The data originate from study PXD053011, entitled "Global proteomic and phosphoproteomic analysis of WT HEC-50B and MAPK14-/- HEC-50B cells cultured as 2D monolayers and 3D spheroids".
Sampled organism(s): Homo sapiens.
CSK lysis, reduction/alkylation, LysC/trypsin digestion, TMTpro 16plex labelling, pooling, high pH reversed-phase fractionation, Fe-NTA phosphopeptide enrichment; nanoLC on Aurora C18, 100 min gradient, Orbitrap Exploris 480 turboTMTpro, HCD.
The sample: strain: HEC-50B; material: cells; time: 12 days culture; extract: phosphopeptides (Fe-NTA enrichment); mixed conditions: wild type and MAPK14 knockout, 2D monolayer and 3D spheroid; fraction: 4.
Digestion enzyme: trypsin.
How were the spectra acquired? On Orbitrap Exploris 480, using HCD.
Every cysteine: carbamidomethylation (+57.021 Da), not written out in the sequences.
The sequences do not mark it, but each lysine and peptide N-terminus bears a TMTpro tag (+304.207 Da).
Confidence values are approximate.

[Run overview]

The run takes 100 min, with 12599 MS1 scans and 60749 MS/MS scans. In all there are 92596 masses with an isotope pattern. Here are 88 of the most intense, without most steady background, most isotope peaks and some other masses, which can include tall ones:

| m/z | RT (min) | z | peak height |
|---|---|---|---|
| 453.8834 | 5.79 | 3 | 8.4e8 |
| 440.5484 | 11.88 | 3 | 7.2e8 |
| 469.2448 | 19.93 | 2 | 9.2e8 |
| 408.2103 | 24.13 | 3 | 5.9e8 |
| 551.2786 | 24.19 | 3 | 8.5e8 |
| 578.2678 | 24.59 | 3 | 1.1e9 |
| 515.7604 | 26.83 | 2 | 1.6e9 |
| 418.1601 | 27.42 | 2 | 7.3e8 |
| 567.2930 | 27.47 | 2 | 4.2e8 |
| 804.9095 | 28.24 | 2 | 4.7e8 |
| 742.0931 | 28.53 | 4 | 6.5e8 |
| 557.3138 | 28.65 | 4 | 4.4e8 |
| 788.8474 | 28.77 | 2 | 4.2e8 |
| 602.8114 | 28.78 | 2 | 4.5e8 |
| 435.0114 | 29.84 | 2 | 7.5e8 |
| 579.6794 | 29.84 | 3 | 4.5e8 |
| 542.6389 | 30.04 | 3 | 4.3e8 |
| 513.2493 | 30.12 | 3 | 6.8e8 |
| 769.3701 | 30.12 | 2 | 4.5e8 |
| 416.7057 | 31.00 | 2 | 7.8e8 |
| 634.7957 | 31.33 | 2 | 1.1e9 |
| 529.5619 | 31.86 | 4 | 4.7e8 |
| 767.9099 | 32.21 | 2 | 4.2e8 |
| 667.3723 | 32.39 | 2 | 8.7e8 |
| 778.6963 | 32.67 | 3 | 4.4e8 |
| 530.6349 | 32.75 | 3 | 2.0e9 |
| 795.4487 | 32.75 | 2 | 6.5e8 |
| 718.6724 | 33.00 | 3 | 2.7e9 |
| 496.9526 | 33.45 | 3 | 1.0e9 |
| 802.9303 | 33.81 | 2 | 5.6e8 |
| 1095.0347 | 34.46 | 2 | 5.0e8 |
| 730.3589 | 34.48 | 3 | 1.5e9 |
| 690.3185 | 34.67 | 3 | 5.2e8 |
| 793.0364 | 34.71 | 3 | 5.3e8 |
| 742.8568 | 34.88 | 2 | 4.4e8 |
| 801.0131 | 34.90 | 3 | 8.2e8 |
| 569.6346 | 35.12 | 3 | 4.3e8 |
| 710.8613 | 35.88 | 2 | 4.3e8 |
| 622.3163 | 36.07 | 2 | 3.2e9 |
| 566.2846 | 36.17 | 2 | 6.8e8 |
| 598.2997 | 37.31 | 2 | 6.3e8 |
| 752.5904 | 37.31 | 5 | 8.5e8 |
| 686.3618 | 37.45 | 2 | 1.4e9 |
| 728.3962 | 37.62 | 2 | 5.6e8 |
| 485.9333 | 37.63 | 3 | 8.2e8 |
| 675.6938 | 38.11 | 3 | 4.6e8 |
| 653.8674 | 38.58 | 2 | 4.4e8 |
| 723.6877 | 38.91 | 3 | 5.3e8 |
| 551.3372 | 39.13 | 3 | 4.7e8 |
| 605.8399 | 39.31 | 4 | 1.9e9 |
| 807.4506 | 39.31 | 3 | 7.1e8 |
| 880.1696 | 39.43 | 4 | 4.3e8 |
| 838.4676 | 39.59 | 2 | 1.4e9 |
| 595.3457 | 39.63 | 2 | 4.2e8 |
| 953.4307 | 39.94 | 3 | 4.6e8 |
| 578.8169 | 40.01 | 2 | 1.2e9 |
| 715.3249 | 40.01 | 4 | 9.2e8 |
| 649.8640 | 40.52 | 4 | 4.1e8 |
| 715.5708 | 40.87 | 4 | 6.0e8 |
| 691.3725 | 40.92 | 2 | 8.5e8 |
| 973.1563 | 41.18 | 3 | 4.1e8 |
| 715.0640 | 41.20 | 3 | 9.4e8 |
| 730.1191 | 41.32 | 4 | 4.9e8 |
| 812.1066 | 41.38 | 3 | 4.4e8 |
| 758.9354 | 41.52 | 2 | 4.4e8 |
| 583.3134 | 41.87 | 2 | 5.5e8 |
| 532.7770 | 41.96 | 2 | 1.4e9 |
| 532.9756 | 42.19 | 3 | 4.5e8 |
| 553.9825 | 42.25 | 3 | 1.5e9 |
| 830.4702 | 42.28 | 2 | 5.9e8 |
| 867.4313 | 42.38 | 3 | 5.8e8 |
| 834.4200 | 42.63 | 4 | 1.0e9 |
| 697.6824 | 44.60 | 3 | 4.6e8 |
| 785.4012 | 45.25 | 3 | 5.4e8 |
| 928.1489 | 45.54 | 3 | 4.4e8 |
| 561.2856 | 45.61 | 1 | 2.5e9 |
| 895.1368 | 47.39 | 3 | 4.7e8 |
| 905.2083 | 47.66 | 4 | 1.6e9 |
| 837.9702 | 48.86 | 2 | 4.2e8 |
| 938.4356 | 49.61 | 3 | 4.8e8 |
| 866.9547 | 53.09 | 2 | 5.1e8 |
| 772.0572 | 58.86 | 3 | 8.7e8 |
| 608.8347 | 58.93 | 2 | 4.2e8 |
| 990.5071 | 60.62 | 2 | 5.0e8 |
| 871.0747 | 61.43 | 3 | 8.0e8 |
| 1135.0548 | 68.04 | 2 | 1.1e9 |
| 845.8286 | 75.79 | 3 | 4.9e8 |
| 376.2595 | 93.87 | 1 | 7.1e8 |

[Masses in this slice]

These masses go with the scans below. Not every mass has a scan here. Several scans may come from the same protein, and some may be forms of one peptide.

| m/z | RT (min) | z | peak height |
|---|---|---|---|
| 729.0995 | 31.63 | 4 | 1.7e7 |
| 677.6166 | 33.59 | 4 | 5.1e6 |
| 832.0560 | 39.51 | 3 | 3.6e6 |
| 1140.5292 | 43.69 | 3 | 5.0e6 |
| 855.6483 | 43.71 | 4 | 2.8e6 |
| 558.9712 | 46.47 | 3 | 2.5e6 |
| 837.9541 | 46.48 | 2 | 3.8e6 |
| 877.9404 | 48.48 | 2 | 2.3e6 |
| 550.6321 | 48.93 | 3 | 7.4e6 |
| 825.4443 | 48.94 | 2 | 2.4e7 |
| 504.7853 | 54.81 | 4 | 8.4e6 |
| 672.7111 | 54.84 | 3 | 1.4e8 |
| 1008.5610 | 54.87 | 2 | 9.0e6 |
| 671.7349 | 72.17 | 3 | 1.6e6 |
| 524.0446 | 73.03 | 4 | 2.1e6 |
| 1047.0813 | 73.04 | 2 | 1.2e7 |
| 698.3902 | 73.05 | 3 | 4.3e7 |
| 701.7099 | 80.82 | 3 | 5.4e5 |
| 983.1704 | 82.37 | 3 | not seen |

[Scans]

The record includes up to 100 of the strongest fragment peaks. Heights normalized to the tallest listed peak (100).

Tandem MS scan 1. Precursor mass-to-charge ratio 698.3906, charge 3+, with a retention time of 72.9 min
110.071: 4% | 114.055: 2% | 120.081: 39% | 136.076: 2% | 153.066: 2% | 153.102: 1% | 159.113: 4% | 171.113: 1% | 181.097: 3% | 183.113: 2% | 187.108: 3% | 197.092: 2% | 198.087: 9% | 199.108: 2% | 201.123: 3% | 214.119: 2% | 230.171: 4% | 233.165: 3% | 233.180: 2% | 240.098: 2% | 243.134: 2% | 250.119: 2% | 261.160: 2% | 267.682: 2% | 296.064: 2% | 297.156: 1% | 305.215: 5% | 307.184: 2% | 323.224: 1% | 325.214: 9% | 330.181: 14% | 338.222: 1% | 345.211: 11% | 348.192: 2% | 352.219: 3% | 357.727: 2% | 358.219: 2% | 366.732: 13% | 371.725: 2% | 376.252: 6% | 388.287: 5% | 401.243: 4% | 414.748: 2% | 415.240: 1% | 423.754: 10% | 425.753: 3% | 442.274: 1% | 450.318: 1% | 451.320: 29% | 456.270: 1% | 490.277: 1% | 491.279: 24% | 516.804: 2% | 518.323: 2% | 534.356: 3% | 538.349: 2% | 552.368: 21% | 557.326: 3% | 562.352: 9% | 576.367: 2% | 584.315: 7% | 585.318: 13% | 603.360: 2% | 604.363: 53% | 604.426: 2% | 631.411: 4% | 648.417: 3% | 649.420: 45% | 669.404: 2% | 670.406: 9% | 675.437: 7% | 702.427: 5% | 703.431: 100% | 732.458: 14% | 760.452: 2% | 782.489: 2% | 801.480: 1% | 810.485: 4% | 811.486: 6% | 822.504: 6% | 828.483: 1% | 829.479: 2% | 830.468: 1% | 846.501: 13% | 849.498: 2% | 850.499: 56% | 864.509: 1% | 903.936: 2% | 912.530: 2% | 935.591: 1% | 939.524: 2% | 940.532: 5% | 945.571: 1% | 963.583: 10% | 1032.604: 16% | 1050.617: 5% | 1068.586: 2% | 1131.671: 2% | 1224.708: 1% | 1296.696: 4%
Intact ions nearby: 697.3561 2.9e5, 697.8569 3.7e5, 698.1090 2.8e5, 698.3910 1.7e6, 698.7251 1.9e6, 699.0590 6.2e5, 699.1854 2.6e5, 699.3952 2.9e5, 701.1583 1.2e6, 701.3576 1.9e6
Fragment matches: 451.320 (y1), 552.368 (y2), 649.420 (y3), 325.214 (y3²⁺), 376.252 (b1), 491.279 (b2), 604.363 (b3), 703.431 (b4), 850.499 (b5), 963.583 (b6), 1050.617 (b7), 534.356 (y2-H2O), 267.682 (y2-H2O²⁺), 631.411 (y3-H2O), 732.458 (y4-H3PO4), 366.732 (y4-H3PO4²⁺), 846.501 (y5-H3PO4), 423.754 (y5-H3PO4²⁺), 516.804 (y7-H3PO4²⁺), 945.571 (b6-H2O), 1032.604 (b7-H2O), 1131.671 (b8-H2O), 576.367 (a3), 675.437 (a4), 822.504 (a5), 935.591 (a6), 159.113 (int(SV-CO)), 171.113 (int(PT-CO)), 181.097 (int(PT-H2O)), 183.113 (int(IS-H2O)), 187.108 (int(SV)), 199.108 (int(PT)), 201.123 (int(IS)), 214.119 (int(VN)), 233.165 (int(FI-CO)), 261.160 (int(FI)), 296.064 (int(NT(ph))), 330.181 (int(FIS-H2O)), 348.192 (int(FIS)), 120.081 (imm F), 305.215 (intact tag)
Putative IDs: {"ADLVFISVNT(ph)PTK": "99%"}
Protein: UDP-glucose 6-dehydrogenase (UGDH, O60701)

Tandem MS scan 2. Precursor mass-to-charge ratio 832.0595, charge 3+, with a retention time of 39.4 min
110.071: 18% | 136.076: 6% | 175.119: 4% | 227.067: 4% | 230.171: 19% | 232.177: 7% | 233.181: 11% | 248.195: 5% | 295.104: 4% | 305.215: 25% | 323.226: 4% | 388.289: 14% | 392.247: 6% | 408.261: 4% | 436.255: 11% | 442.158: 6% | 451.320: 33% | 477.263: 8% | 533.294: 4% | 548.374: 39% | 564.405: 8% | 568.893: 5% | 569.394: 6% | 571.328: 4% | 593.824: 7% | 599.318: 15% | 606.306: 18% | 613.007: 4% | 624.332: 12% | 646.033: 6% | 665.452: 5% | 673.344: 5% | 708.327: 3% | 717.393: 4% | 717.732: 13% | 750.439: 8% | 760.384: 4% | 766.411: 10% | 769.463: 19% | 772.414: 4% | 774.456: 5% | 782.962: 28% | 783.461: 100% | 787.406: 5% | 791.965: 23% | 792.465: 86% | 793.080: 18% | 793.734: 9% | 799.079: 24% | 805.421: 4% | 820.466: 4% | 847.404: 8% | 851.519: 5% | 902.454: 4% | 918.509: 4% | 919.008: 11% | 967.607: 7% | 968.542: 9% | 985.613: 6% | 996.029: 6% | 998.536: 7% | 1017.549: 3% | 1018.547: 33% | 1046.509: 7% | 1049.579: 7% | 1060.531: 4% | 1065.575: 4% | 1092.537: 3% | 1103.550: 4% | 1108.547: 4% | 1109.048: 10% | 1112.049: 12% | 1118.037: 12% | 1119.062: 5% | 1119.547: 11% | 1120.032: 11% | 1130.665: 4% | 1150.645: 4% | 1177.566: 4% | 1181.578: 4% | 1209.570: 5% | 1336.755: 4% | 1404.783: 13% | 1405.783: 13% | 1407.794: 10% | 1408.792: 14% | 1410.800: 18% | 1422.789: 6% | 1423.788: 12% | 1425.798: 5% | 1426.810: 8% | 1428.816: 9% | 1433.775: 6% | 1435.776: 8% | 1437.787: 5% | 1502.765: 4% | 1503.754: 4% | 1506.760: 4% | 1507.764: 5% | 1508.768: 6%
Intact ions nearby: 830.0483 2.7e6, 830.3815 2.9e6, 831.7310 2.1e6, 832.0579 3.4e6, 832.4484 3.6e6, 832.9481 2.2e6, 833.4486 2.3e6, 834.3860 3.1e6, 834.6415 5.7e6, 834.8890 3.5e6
Fragment matches: 451.320 (y1), 564.405 (y2), 665.452 (y3), 851.519 (y5), 477.263 (b2), 606.306 (b3), 902.454 (b6), 1046.509 (b8), 1209.570 (b9), 1049.579 (y7-H3PO4), 593.824 (y8-H3PO4²⁺), 708.327 (b11-H3PO4²⁺), 1181.578 (a9), 799.079 (precursor-H3PO4³⁺), 110.071 (imm H), 136.076 (imm Y), 305.215 (intact tag)
Putative IDs: {"GDEPQASGYHS(ph)EGETLK at M+1": "90%"}
Protein: Ubiquitin carboxyl-terminal hydrolase 54 (USP54, Q70EL1)

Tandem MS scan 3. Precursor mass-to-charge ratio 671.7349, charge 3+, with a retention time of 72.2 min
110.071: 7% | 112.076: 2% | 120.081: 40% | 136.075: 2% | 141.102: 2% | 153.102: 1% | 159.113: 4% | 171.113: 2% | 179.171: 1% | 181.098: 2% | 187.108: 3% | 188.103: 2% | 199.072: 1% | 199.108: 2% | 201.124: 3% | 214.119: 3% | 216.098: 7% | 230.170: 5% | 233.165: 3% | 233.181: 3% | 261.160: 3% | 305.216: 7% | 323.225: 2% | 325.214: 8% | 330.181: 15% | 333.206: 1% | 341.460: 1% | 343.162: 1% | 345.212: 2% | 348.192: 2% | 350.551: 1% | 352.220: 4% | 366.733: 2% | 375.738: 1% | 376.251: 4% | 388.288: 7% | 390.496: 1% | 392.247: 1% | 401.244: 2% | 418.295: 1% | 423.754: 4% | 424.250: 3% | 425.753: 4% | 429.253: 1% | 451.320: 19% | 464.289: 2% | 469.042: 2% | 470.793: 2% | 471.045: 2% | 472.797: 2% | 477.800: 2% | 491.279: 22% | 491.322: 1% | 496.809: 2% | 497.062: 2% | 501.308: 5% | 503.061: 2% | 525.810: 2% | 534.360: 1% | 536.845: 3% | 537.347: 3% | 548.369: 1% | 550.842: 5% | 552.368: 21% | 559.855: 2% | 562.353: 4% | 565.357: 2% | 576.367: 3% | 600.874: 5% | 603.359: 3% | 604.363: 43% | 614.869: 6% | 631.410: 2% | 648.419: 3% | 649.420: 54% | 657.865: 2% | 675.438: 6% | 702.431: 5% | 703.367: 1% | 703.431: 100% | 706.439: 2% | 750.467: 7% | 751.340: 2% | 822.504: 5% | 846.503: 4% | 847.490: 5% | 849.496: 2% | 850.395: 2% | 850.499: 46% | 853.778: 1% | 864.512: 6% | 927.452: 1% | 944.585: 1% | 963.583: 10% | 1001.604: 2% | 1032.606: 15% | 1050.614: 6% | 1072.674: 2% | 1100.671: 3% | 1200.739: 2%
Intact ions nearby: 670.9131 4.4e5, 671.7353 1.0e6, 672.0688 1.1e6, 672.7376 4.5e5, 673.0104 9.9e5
Relative to scan 1, the neutral mass is about 79.97 Da lighter. The peaks in common include scan 1's b4, b5, b6, b7, y1, y2, y3 and y3²⁺.
Fragment matches: 451.320 (y1), 552.368 (y2), 649.420 (y3), 325.214 (y3²⁺), 750.467 (y4), 375.738 (y4²⁺), 864.512 (y5), 525.810 (y7²⁺), 376.251 (b1), 491.279 (b2), 604.363 (b3), 703.431 (b4), 850.499 (b5), 963.583 (b6), 1050.614 (b7), 534.360 (y2-H2O), 631.410 (y3-H2O), 366.733 (y4-H2O²⁺), 846.503 (y5-H2O), 847.490 (y5-NH3), 423.754 (y5-H2O²⁺), 424.250 (y5-NH3²⁺), 1032.606 (b7-H2O), 576.367 (a3), 675.438 (a4), 822.504 (a5), 159.113 (int(SV-CO)), 171.113 (int(TP-CO)), 181.098 (int(TP-H2O)), 187.108 (int(SV)), 188.103 (int(NT-CO)), 199.108 (int(TP)), 201.124 (int(IS)), 214.119 (int(VN)), 216.098 (int(NT)), 233.165 (int(FI-CO)), 261.160 (int(FI)), 330.181 (int(FIS-H2O)), 348.192 (int(FIS)), 120.081 (imm F), 305.216 (intact tag)
Putative IDs: {"ADLVFISVNTPTK": "99%"}
Protein: UDP-glucose 6-dehydrogenase (UGDH, O60701)

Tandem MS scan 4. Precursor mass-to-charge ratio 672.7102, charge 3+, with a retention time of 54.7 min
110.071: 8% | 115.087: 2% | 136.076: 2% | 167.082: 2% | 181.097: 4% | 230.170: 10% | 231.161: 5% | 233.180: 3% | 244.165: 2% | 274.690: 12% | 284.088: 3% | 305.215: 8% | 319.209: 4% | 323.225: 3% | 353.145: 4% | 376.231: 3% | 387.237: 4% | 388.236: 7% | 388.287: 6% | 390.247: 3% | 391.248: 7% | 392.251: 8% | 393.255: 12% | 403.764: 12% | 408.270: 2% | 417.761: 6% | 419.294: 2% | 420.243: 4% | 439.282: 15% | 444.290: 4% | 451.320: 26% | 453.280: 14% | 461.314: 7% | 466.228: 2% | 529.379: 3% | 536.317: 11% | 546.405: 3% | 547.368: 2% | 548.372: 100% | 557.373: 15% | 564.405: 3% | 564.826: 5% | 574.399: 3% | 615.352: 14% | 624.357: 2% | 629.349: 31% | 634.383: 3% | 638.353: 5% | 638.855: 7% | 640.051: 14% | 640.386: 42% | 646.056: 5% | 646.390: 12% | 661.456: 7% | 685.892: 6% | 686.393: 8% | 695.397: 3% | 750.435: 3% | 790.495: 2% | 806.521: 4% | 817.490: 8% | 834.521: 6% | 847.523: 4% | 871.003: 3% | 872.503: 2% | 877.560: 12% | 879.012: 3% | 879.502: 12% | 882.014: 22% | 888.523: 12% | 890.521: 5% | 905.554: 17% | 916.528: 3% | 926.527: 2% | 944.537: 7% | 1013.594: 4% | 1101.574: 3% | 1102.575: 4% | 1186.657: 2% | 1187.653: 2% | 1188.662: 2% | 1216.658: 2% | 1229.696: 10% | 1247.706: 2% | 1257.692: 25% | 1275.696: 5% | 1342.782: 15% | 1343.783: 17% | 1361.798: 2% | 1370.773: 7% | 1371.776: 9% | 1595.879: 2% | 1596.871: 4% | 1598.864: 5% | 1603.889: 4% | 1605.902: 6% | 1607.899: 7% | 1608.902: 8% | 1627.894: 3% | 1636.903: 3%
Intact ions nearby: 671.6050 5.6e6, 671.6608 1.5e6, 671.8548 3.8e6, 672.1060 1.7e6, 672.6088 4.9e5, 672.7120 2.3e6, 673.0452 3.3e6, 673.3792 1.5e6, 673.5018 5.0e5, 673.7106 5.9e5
Fragment matches: 451.320 (y1), 548.372 (y2), 274.690 (y2²⁺), 661.456 (y3), 790.495 (y4), 847.523 (y5), 461.314 (b1), 231.161 (b1²⁺), 574.399 (b2), 834.521 (b4), 417.761 (b4²⁺), 905.554 (b5), 453.280 (b5²⁺), 387.237 (y4-NH3²⁺), 1013.594 (y7-H3PO4), 624.357 (y9-H3PO4²⁺), 557.373 (b2-NH3), 817.490 (b4-NH3), 888.523 (b5-NH3), 536.317 (b7-H3PO4²⁺), 564.826 (b8-H3PO4²⁺), 1257.692 (b9-H3PO4), 629.349 (b9-H3PO4²⁺), 1370.773 (b10-H3PO4), 685.892 (b10-H3PO4²⁺), 546.405 (a2), 806.521 (a4), 877.560 (a5), 640.051 (precursor-H3PO4³⁺), 136.076 (imm Y), 305.215 (intact tag), 686.393 (b10-H3PO4²⁺ iso1), 1371.776 (b10-H3PO4 iso1)
Putative IDs: {"RIPYAPS(ph)GEIPK": "99%"}
Protein: UDP-glucose 6-dehydrogenase (UGDH, O60701)

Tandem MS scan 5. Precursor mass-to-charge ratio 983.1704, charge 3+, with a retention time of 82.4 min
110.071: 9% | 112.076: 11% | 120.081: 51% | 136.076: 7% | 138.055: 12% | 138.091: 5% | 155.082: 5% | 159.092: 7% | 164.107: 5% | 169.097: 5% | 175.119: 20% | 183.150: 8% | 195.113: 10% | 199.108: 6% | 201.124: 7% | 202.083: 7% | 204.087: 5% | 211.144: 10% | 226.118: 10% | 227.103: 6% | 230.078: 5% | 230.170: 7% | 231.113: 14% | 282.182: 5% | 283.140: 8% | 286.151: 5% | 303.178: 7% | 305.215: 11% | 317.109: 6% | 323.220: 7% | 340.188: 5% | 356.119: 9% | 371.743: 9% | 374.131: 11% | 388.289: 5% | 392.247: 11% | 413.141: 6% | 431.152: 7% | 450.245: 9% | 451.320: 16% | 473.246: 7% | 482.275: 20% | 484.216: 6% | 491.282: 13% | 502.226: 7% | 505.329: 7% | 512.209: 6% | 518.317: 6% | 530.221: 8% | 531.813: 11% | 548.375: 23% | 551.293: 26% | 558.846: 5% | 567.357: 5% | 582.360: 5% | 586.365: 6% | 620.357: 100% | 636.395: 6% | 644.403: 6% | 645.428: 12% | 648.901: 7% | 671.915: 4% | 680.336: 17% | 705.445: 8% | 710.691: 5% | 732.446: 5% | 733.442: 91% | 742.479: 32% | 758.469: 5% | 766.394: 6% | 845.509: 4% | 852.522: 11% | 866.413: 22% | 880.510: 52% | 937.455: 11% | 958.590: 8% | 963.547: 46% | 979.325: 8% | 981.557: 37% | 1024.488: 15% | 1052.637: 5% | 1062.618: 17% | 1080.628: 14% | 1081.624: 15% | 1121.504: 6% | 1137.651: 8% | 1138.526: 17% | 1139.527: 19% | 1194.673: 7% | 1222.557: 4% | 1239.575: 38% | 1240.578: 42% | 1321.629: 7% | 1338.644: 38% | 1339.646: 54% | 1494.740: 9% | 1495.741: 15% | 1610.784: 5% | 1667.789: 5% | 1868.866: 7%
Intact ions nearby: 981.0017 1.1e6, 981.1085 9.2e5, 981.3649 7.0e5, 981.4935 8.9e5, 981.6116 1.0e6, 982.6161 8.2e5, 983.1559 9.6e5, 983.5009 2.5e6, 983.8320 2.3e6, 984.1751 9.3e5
Fragment matches: 175.119 (y1), 303.178 (y2), 450.245 (y3), 551.293 (y4), 680.336 (y5), 866.413 (y6), 937.455 (y7), 1024.488 (y8), 1138.526 (y9), 1239.575 (y10), 1338.644 (y11), 1494.740 (y13), 392.247 (b1), 505.329 (b2), 620.357 (b3), 733.442 (b4), 880.510 (b5), 981.557 (b6), 1080.628 (b7), 1137.651 (b8), 1194.673 (b9), 286.151 (y2-NH3), 1121.504 (y9-NH3), 1222.557 (y10-NH3), 1321.629 (y11-NH3), 963.547 (b6-H2O), 1062.618 (b7-H2O), 705.445 (a4), 1052.637 (a7), 201.124 (int(TV)), 202.083 (int(NS)), 230.078 (int(GDG)), 317.109 (int(GSGD)), 120.081 (imm F), 159.092 (imm W), 305.215 (intact tag), 1081.624 (b7 iso1), 1139.527 (y9 iso1), 1240.578 (y10 iso1), 1339.646 (y11 iso1), 1495.741 (y13 iso1)
Putative IDs: {"SLDIFTVGGSGDGVVTNSAWETFQR": "90%"}
Protein: Laminin subunit beta-1 (LAMB1, P07942)

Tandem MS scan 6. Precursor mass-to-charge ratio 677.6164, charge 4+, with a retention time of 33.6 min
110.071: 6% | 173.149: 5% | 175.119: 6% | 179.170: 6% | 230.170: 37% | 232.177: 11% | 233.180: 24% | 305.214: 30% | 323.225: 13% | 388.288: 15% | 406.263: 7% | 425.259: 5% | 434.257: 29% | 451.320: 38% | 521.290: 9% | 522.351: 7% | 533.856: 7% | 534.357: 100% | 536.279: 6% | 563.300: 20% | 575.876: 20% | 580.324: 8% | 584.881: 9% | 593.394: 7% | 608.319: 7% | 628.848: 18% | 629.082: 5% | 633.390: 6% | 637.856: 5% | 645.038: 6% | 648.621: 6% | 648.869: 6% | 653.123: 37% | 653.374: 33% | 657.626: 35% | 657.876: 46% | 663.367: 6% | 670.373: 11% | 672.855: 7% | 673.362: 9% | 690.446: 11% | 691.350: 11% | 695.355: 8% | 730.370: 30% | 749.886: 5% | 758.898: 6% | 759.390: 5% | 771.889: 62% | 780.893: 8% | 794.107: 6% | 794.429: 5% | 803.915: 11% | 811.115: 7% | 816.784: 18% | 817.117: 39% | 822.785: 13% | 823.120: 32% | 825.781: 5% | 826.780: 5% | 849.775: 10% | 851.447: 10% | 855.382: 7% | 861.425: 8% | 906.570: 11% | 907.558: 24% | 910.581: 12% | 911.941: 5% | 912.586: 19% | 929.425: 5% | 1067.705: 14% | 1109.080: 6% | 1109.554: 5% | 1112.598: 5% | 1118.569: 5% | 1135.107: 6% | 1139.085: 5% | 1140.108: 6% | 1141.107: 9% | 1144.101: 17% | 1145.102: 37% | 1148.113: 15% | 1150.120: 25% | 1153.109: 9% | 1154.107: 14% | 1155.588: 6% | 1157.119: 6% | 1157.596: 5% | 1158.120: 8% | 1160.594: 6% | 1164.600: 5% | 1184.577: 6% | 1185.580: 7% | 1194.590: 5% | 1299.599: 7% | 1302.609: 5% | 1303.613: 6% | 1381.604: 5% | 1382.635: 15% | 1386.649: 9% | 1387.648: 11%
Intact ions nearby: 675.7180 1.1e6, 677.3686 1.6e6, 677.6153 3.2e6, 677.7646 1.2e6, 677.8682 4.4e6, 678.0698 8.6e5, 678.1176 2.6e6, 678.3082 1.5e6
Fragment matches: 451.320 (y1), 1067.705 (y4), 534.357 (y4²⁺), 434.257 (b1), 521.290 (b2), 608.319 (b3), 695.355 (b4), 855.382 (b5), 672.855 (b7²⁺), 730.370 (b8²⁺), 575.876 (y5-H3PO4²⁺), 633.390 (y6-H3PO4²⁺), 771.889 (b9-H3PO4²⁺), 406.263 (a1), 580.324 (a3), 653.123 (precursor-H3PO4⁴⁺), 673.362 (precursor-NH3⁴⁺), 305.214 (intact tag), 653.374 (precursor-H3PO4⁴⁺ iso1)
Putative IDs: {"ESSSCGKDT(ph)PSKK": "99%"}
Protein: mRNA cap guanine-N(7) methyltransferase (RNMT, O43148)

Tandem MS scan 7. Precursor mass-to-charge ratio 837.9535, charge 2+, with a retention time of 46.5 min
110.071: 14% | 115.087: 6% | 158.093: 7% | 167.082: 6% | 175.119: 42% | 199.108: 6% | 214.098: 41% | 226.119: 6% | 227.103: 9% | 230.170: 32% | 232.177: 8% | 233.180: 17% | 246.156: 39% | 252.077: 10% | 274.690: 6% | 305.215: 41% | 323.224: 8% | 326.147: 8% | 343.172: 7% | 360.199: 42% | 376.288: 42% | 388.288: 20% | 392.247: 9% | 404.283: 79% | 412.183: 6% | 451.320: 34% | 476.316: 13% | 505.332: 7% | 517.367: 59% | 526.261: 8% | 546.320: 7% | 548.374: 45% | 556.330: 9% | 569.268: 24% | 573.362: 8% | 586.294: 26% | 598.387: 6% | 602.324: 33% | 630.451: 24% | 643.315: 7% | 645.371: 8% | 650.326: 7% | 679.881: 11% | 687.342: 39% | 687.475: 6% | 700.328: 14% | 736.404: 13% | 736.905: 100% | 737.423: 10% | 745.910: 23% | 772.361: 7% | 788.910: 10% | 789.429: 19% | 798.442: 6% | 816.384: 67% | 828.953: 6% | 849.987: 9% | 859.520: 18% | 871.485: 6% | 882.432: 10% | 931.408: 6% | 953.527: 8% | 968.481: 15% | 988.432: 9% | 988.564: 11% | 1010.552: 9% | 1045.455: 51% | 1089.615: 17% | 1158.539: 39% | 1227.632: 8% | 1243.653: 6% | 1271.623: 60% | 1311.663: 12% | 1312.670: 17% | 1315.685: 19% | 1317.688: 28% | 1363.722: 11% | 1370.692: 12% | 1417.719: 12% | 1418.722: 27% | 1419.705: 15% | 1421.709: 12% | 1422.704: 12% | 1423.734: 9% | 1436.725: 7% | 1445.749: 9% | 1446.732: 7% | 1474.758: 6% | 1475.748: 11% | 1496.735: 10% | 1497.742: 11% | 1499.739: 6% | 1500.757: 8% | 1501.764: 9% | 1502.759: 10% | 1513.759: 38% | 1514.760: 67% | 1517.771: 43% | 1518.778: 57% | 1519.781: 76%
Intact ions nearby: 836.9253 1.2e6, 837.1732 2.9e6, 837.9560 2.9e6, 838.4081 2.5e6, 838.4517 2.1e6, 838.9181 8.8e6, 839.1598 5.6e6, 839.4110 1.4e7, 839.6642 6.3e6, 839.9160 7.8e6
Fragment matches: 175.119 (y1), 360.199 (y3), 586.294 (y5), 687.342 (y6), 816.384 (y7), 931.408 (y8), 988.432 (y9), 1045.455 (y10), 1158.539 (y11), 1271.623 (y12), 404.283 (b1), 517.367 (b2), 630.451 (b3), 687.475 (b4), 859.520 (b6), 988.564 (b7), 1089.615 (b8), 158.093 (y1-NH3), 343.172 (y3-NH3), 569.268 (y5-NH3), 376.288 (a1), 828.953 (precursor-H2O²⁺), 412.183 (int(PEGQ)), 305.215 (intact tag)
Putative IDs: {"VLIGGDETPEGQR": "99%"}
Protein: UDP-glucose 6-dehydrogenase (UGDH, O60701)

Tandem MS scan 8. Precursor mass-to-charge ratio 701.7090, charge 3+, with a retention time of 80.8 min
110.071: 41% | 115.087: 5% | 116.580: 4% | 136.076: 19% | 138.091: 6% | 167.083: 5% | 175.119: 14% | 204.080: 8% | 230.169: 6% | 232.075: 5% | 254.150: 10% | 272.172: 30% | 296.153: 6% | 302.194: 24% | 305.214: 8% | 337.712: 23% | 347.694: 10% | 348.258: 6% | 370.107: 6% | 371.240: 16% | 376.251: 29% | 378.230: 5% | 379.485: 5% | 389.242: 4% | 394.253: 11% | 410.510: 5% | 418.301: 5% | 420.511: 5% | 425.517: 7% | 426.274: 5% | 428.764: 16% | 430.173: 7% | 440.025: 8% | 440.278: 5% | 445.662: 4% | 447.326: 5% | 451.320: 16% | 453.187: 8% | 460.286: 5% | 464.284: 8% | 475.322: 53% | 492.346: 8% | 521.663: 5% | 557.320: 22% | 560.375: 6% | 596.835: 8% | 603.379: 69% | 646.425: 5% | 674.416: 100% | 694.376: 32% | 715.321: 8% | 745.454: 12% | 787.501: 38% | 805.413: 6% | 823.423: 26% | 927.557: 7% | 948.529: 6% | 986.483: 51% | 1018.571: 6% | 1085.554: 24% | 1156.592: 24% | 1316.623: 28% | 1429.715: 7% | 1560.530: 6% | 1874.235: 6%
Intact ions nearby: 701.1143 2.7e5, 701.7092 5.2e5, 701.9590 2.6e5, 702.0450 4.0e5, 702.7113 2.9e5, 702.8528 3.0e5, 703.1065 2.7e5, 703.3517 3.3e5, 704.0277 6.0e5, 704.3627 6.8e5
Fragment matches: 175.119 (y1), 272.172 (y2), 371.240 (y3), 557.320 (y4), 694.376 (y5), 347.694 (y5²⁺), 823.423 (y6), 986.483 (y7), 1085.554 (y8), 1156.592 (y9), 1316.623 (y10), 1429.715 (y11), 376.251 (b1), 475.322 (b2), 603.379 (b3), 674.416 (b4), 787.501 (b5), 1018.571 (b7), 805.413 (y6-H2O), 348.258 (a1), 447.326 (a2), 646.425 (a4), 204.080 (int(CA-CO)), 232.075 (int(CA)), 430.173 (int(YEH)), 453.187 (int(EHW)), 110.071 (imm H), 136.076 (imm Y), 305.214 (intact tag)
Putative IDs: {"AVQALCAVYEHWVPR": "99%"}
Protein: UDP-glucose 6-dehydrogenase (UGDH, O60701)

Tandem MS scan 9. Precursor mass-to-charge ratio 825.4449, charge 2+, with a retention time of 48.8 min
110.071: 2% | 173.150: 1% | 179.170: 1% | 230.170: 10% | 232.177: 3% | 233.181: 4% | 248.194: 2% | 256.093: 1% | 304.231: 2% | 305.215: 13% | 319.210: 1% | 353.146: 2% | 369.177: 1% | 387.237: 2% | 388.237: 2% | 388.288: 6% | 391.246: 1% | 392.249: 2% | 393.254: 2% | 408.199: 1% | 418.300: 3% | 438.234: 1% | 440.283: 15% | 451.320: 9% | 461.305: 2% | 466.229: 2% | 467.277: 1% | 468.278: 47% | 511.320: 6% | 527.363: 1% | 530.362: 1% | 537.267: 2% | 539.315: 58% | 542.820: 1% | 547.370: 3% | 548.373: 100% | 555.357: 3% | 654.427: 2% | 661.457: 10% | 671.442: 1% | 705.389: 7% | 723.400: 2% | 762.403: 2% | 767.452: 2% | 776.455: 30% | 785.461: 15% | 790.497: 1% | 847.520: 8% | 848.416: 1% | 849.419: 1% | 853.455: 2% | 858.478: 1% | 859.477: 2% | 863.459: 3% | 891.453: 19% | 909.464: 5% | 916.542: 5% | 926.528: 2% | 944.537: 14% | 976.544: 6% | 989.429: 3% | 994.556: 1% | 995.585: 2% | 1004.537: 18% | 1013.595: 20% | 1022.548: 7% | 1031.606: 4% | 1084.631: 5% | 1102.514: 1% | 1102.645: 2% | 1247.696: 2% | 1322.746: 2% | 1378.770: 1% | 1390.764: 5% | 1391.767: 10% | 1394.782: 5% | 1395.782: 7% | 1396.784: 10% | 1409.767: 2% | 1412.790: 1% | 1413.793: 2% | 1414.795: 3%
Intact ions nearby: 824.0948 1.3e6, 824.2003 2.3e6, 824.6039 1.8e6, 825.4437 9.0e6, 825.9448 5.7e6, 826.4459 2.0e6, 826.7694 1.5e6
Against scan 4, this peptide measures about 366.23 Da lighter. The peaks in common include scan 4's y1, y2, y3, y4 and y5. Shifted by that mass: that scan's b4 to 468.278 (b1 here), b5 to 539.315 (b2 here).
Fragment matches: 451.320 (y1), 548.373 (y2), 661.457 (y3), 790.497 (y4), 847.520 (y5), 468.278 (b1), 539.315 (b2), 989.429 (b6), 1102.514 (b7), 530.362 (y2-H2O), 387.237 (y4-NH3²⁺), 916.542 (y6-H3PO4), 1013.595 (y7-H3PO4), 1084.631 (y8-H3PO4), 542.820 (y8-H3PO4²⁺), 705.389 (b4-H3PO4), 762.403 (b5-H3PO4), 891.453 (b6-H3PO4), 1004.537 (b7-H3PO4), 440.283 (a1), 511.320 (a2), 776.455 (precursor-H3PO4²⁺), 305.215 (intact tag)
Putative IDs: {"YAPS(ph)GEIPK": "99%"}
Protein: UDP-glucose 6-dehydrogenase (UGDH, O60701)

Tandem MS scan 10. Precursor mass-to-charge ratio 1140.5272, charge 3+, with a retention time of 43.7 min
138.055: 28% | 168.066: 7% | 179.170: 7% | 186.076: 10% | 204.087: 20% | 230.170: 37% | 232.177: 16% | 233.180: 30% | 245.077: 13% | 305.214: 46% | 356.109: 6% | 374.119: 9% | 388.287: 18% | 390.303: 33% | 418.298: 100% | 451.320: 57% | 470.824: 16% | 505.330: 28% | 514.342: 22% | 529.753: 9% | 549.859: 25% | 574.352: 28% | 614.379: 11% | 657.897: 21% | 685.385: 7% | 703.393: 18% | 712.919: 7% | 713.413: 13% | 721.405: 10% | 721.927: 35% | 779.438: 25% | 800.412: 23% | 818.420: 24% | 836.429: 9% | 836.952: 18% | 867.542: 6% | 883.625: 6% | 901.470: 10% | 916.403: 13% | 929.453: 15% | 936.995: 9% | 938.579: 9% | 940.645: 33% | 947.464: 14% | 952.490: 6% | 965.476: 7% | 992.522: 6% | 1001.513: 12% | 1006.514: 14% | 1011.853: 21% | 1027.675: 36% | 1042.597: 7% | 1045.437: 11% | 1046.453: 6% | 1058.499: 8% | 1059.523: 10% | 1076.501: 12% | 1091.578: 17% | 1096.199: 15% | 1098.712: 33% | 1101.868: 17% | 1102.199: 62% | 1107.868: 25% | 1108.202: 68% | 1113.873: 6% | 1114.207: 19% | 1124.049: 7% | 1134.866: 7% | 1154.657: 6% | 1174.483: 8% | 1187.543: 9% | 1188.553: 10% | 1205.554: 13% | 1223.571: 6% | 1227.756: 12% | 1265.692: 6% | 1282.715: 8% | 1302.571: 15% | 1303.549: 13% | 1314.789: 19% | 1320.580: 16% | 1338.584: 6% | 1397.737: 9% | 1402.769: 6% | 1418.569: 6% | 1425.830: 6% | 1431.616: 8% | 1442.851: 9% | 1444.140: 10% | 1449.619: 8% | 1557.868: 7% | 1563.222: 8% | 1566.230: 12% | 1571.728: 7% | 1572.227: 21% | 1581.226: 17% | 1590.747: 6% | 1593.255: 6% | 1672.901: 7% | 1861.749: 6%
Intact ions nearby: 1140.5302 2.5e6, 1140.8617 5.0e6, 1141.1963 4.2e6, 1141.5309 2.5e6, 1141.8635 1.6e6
Fragment matches: 451.320 (y1), 883.625 (y2), 940.645 (y3), 470.824 (y3²⁺), 1027.675 (y4), 514.342 (y4²⁺), 1098.712 (y5), 549.859 (y5²⁺), 1227.756 (y6), 614.379 (y6²⁺), 1314.789 (y7), 657.897 (y7²⁺), 1442.851 (y8), 721.927 (y8²⁺), 1557.868 (y9), 779.438 (y9²⁺), 1672.901 (y10), 836.952 (y10²⁺), 901.470 (y11²⁺), 936.995 (y12²⁺), 1001.513 (y13²⁺), 418.298 (b1), 505.330 (b2), 916.403 (b5), 1045.437 (b6), 1174.483 (b7), 1425.830 (y8-NH3), 712.919 (y8-H2O²⁺), 713.413 (y8-NH3²⁺), 574.352 (b3-H3PO4), 703.393 (b4-H3PO4), 818.420 (b5-H3PO4), 947.464 (b6-H3PO4), 1076.501 (b7-H3PO4), 1205.554 (b8-H3PO4), 1320.580 (b9-H3PO4), 1449.619 (b10-H3PO4), 390.303 (a1), 1107.868 (precursor-H3PO4³⁺), 245.077 (int(ED)), 356.109 (int(EDE-H2O)), 374.119 (int(EDE)), 305.214 (intact tag), 1108.202 (precursor-H3PO4³⁺ iso1)
Putative IDs: {"LSS(ph)EDEEEDEAEDDQSEASGKK": "98%"}
Protein: Neuroguidin (NGDN, Q8NEJ9)

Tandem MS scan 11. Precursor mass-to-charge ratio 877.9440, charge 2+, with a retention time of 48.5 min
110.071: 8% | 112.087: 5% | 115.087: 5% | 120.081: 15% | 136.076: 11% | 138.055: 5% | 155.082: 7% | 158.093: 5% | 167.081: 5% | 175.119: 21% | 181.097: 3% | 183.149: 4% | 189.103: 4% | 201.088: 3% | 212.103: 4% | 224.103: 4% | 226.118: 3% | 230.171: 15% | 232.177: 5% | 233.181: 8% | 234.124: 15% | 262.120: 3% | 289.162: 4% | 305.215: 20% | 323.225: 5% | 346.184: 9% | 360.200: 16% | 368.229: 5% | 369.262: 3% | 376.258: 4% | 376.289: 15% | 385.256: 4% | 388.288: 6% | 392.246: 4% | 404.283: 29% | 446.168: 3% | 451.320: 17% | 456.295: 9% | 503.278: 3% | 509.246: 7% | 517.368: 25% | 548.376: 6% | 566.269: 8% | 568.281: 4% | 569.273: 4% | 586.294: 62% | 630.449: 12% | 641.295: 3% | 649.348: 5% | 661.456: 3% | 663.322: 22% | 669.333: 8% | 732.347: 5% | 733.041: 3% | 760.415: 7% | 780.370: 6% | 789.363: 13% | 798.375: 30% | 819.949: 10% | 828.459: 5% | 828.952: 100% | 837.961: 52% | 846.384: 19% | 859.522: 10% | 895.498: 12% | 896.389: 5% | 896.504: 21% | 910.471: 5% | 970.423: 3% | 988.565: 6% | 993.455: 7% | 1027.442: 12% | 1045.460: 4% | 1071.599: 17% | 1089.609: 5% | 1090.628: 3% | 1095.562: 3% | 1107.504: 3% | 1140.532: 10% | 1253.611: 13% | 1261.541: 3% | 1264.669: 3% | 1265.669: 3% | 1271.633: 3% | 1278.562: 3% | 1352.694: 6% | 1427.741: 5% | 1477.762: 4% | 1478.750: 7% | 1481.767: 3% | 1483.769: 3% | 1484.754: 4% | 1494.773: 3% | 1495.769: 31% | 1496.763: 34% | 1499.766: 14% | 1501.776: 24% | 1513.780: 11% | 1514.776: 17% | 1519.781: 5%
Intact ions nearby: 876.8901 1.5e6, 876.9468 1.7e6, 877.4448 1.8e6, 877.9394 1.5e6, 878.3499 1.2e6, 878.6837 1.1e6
Compared with scan 7, this peptide measures about 79.98 Da heavier. Recurring here: scan 7's b1, b2, b3, b6, b7, y1, y3 and y5.
Fragment matches: 175.119 (y1), 360.200 (y3), 586.294 (y5), 404.283 (b1), 517.368 (b2), 630.449 (b3), 859.522 (b6), 988.565 (b7), 158.093 (y1-NH3), 568.281 (y5-H2O), 569.273 (y5-NH3), 669.333 (y6-H3PO4), 798.375 (y7-H3PO4), 970.423 (y9-H3PO4), 1027.442 (y10-H3PO4), 1140.532 (y11-H3PO4), 1253.611 (y12-H3PO4), 1071.599 (b8-H3PO4), 376.289 (a1), 828.952 (precursor-H3PO4²⁺), 112.087 (imm R-NH3), 305.215 (intact tag)
Putative IDs: {"VLIGGDET(ph)PEGQR": "85%", "something unlisted": "15%"}
Protein: UDP-glucose 6-dehydrogenase (UGDH, O60701)

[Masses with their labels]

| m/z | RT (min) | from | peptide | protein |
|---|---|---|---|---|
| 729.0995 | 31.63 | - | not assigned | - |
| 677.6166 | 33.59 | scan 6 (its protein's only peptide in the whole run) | ESSSCGKDT(ph)PSKK | RNMT (rests on one peptide) |
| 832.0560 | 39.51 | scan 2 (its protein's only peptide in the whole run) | GDEPQASGYHS(ph)EGETLK at M+1 | USP54 (rests on one peptide) |
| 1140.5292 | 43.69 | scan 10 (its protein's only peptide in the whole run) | LSS(ph)EDEEEDEAEDDQSEASGKK | NGDN (rests on one peptide) |
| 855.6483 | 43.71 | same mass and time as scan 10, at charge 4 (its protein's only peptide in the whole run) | LSS(ph)EDEEEDEAEDDQSEASGKK | NGDN (rests on one peptide) |
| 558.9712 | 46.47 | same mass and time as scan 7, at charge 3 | VLIGGDETPEGQR | UGDH |
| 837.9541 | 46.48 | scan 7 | VLIGGDETPEGQR | UGDH |
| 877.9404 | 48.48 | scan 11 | VLIGGDET(ph)PEGQR | UGDH |
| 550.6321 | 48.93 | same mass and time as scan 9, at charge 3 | YAPS(ph)GEIPK | UGDH |
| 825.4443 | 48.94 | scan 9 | YAPS(ph)GEIPK | UGDH |
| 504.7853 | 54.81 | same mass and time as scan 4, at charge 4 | RIPYAPS(ph)GEIPK | UGDH |
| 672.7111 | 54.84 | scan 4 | RIPYAPS(ph)GEIPK | UGDH |
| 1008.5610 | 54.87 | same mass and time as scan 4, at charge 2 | RIPYAPS(ph)GEIPK | UGDH |
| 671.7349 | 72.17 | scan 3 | ADLVFISVNTPTK | UGDH |
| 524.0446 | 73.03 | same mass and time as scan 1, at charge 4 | ADLVFISVNT(ph)PTK | UGDH |
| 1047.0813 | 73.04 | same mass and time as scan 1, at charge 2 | ADLVFISVNT(ph)PTK | UGDH |
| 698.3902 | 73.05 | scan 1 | ADLVFISVNT(ph)PTK | UGDH |
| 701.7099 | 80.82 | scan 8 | AVQALCAVYEHWVPR | UGDH |
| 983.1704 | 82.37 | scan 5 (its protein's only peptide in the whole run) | SLDIFTVGGSGDGVVTNSAWETFQR | LAMB1 (rests on one peptide) |

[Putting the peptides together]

- Scans 1, 3, 4, 7, 8, 9 and 11: 5 peptides of UDP-glucose 6-dehydrogenase (UGDH, O60701). These scans cover residues 82-94, 178-205 and 470-481 of its 494 residues.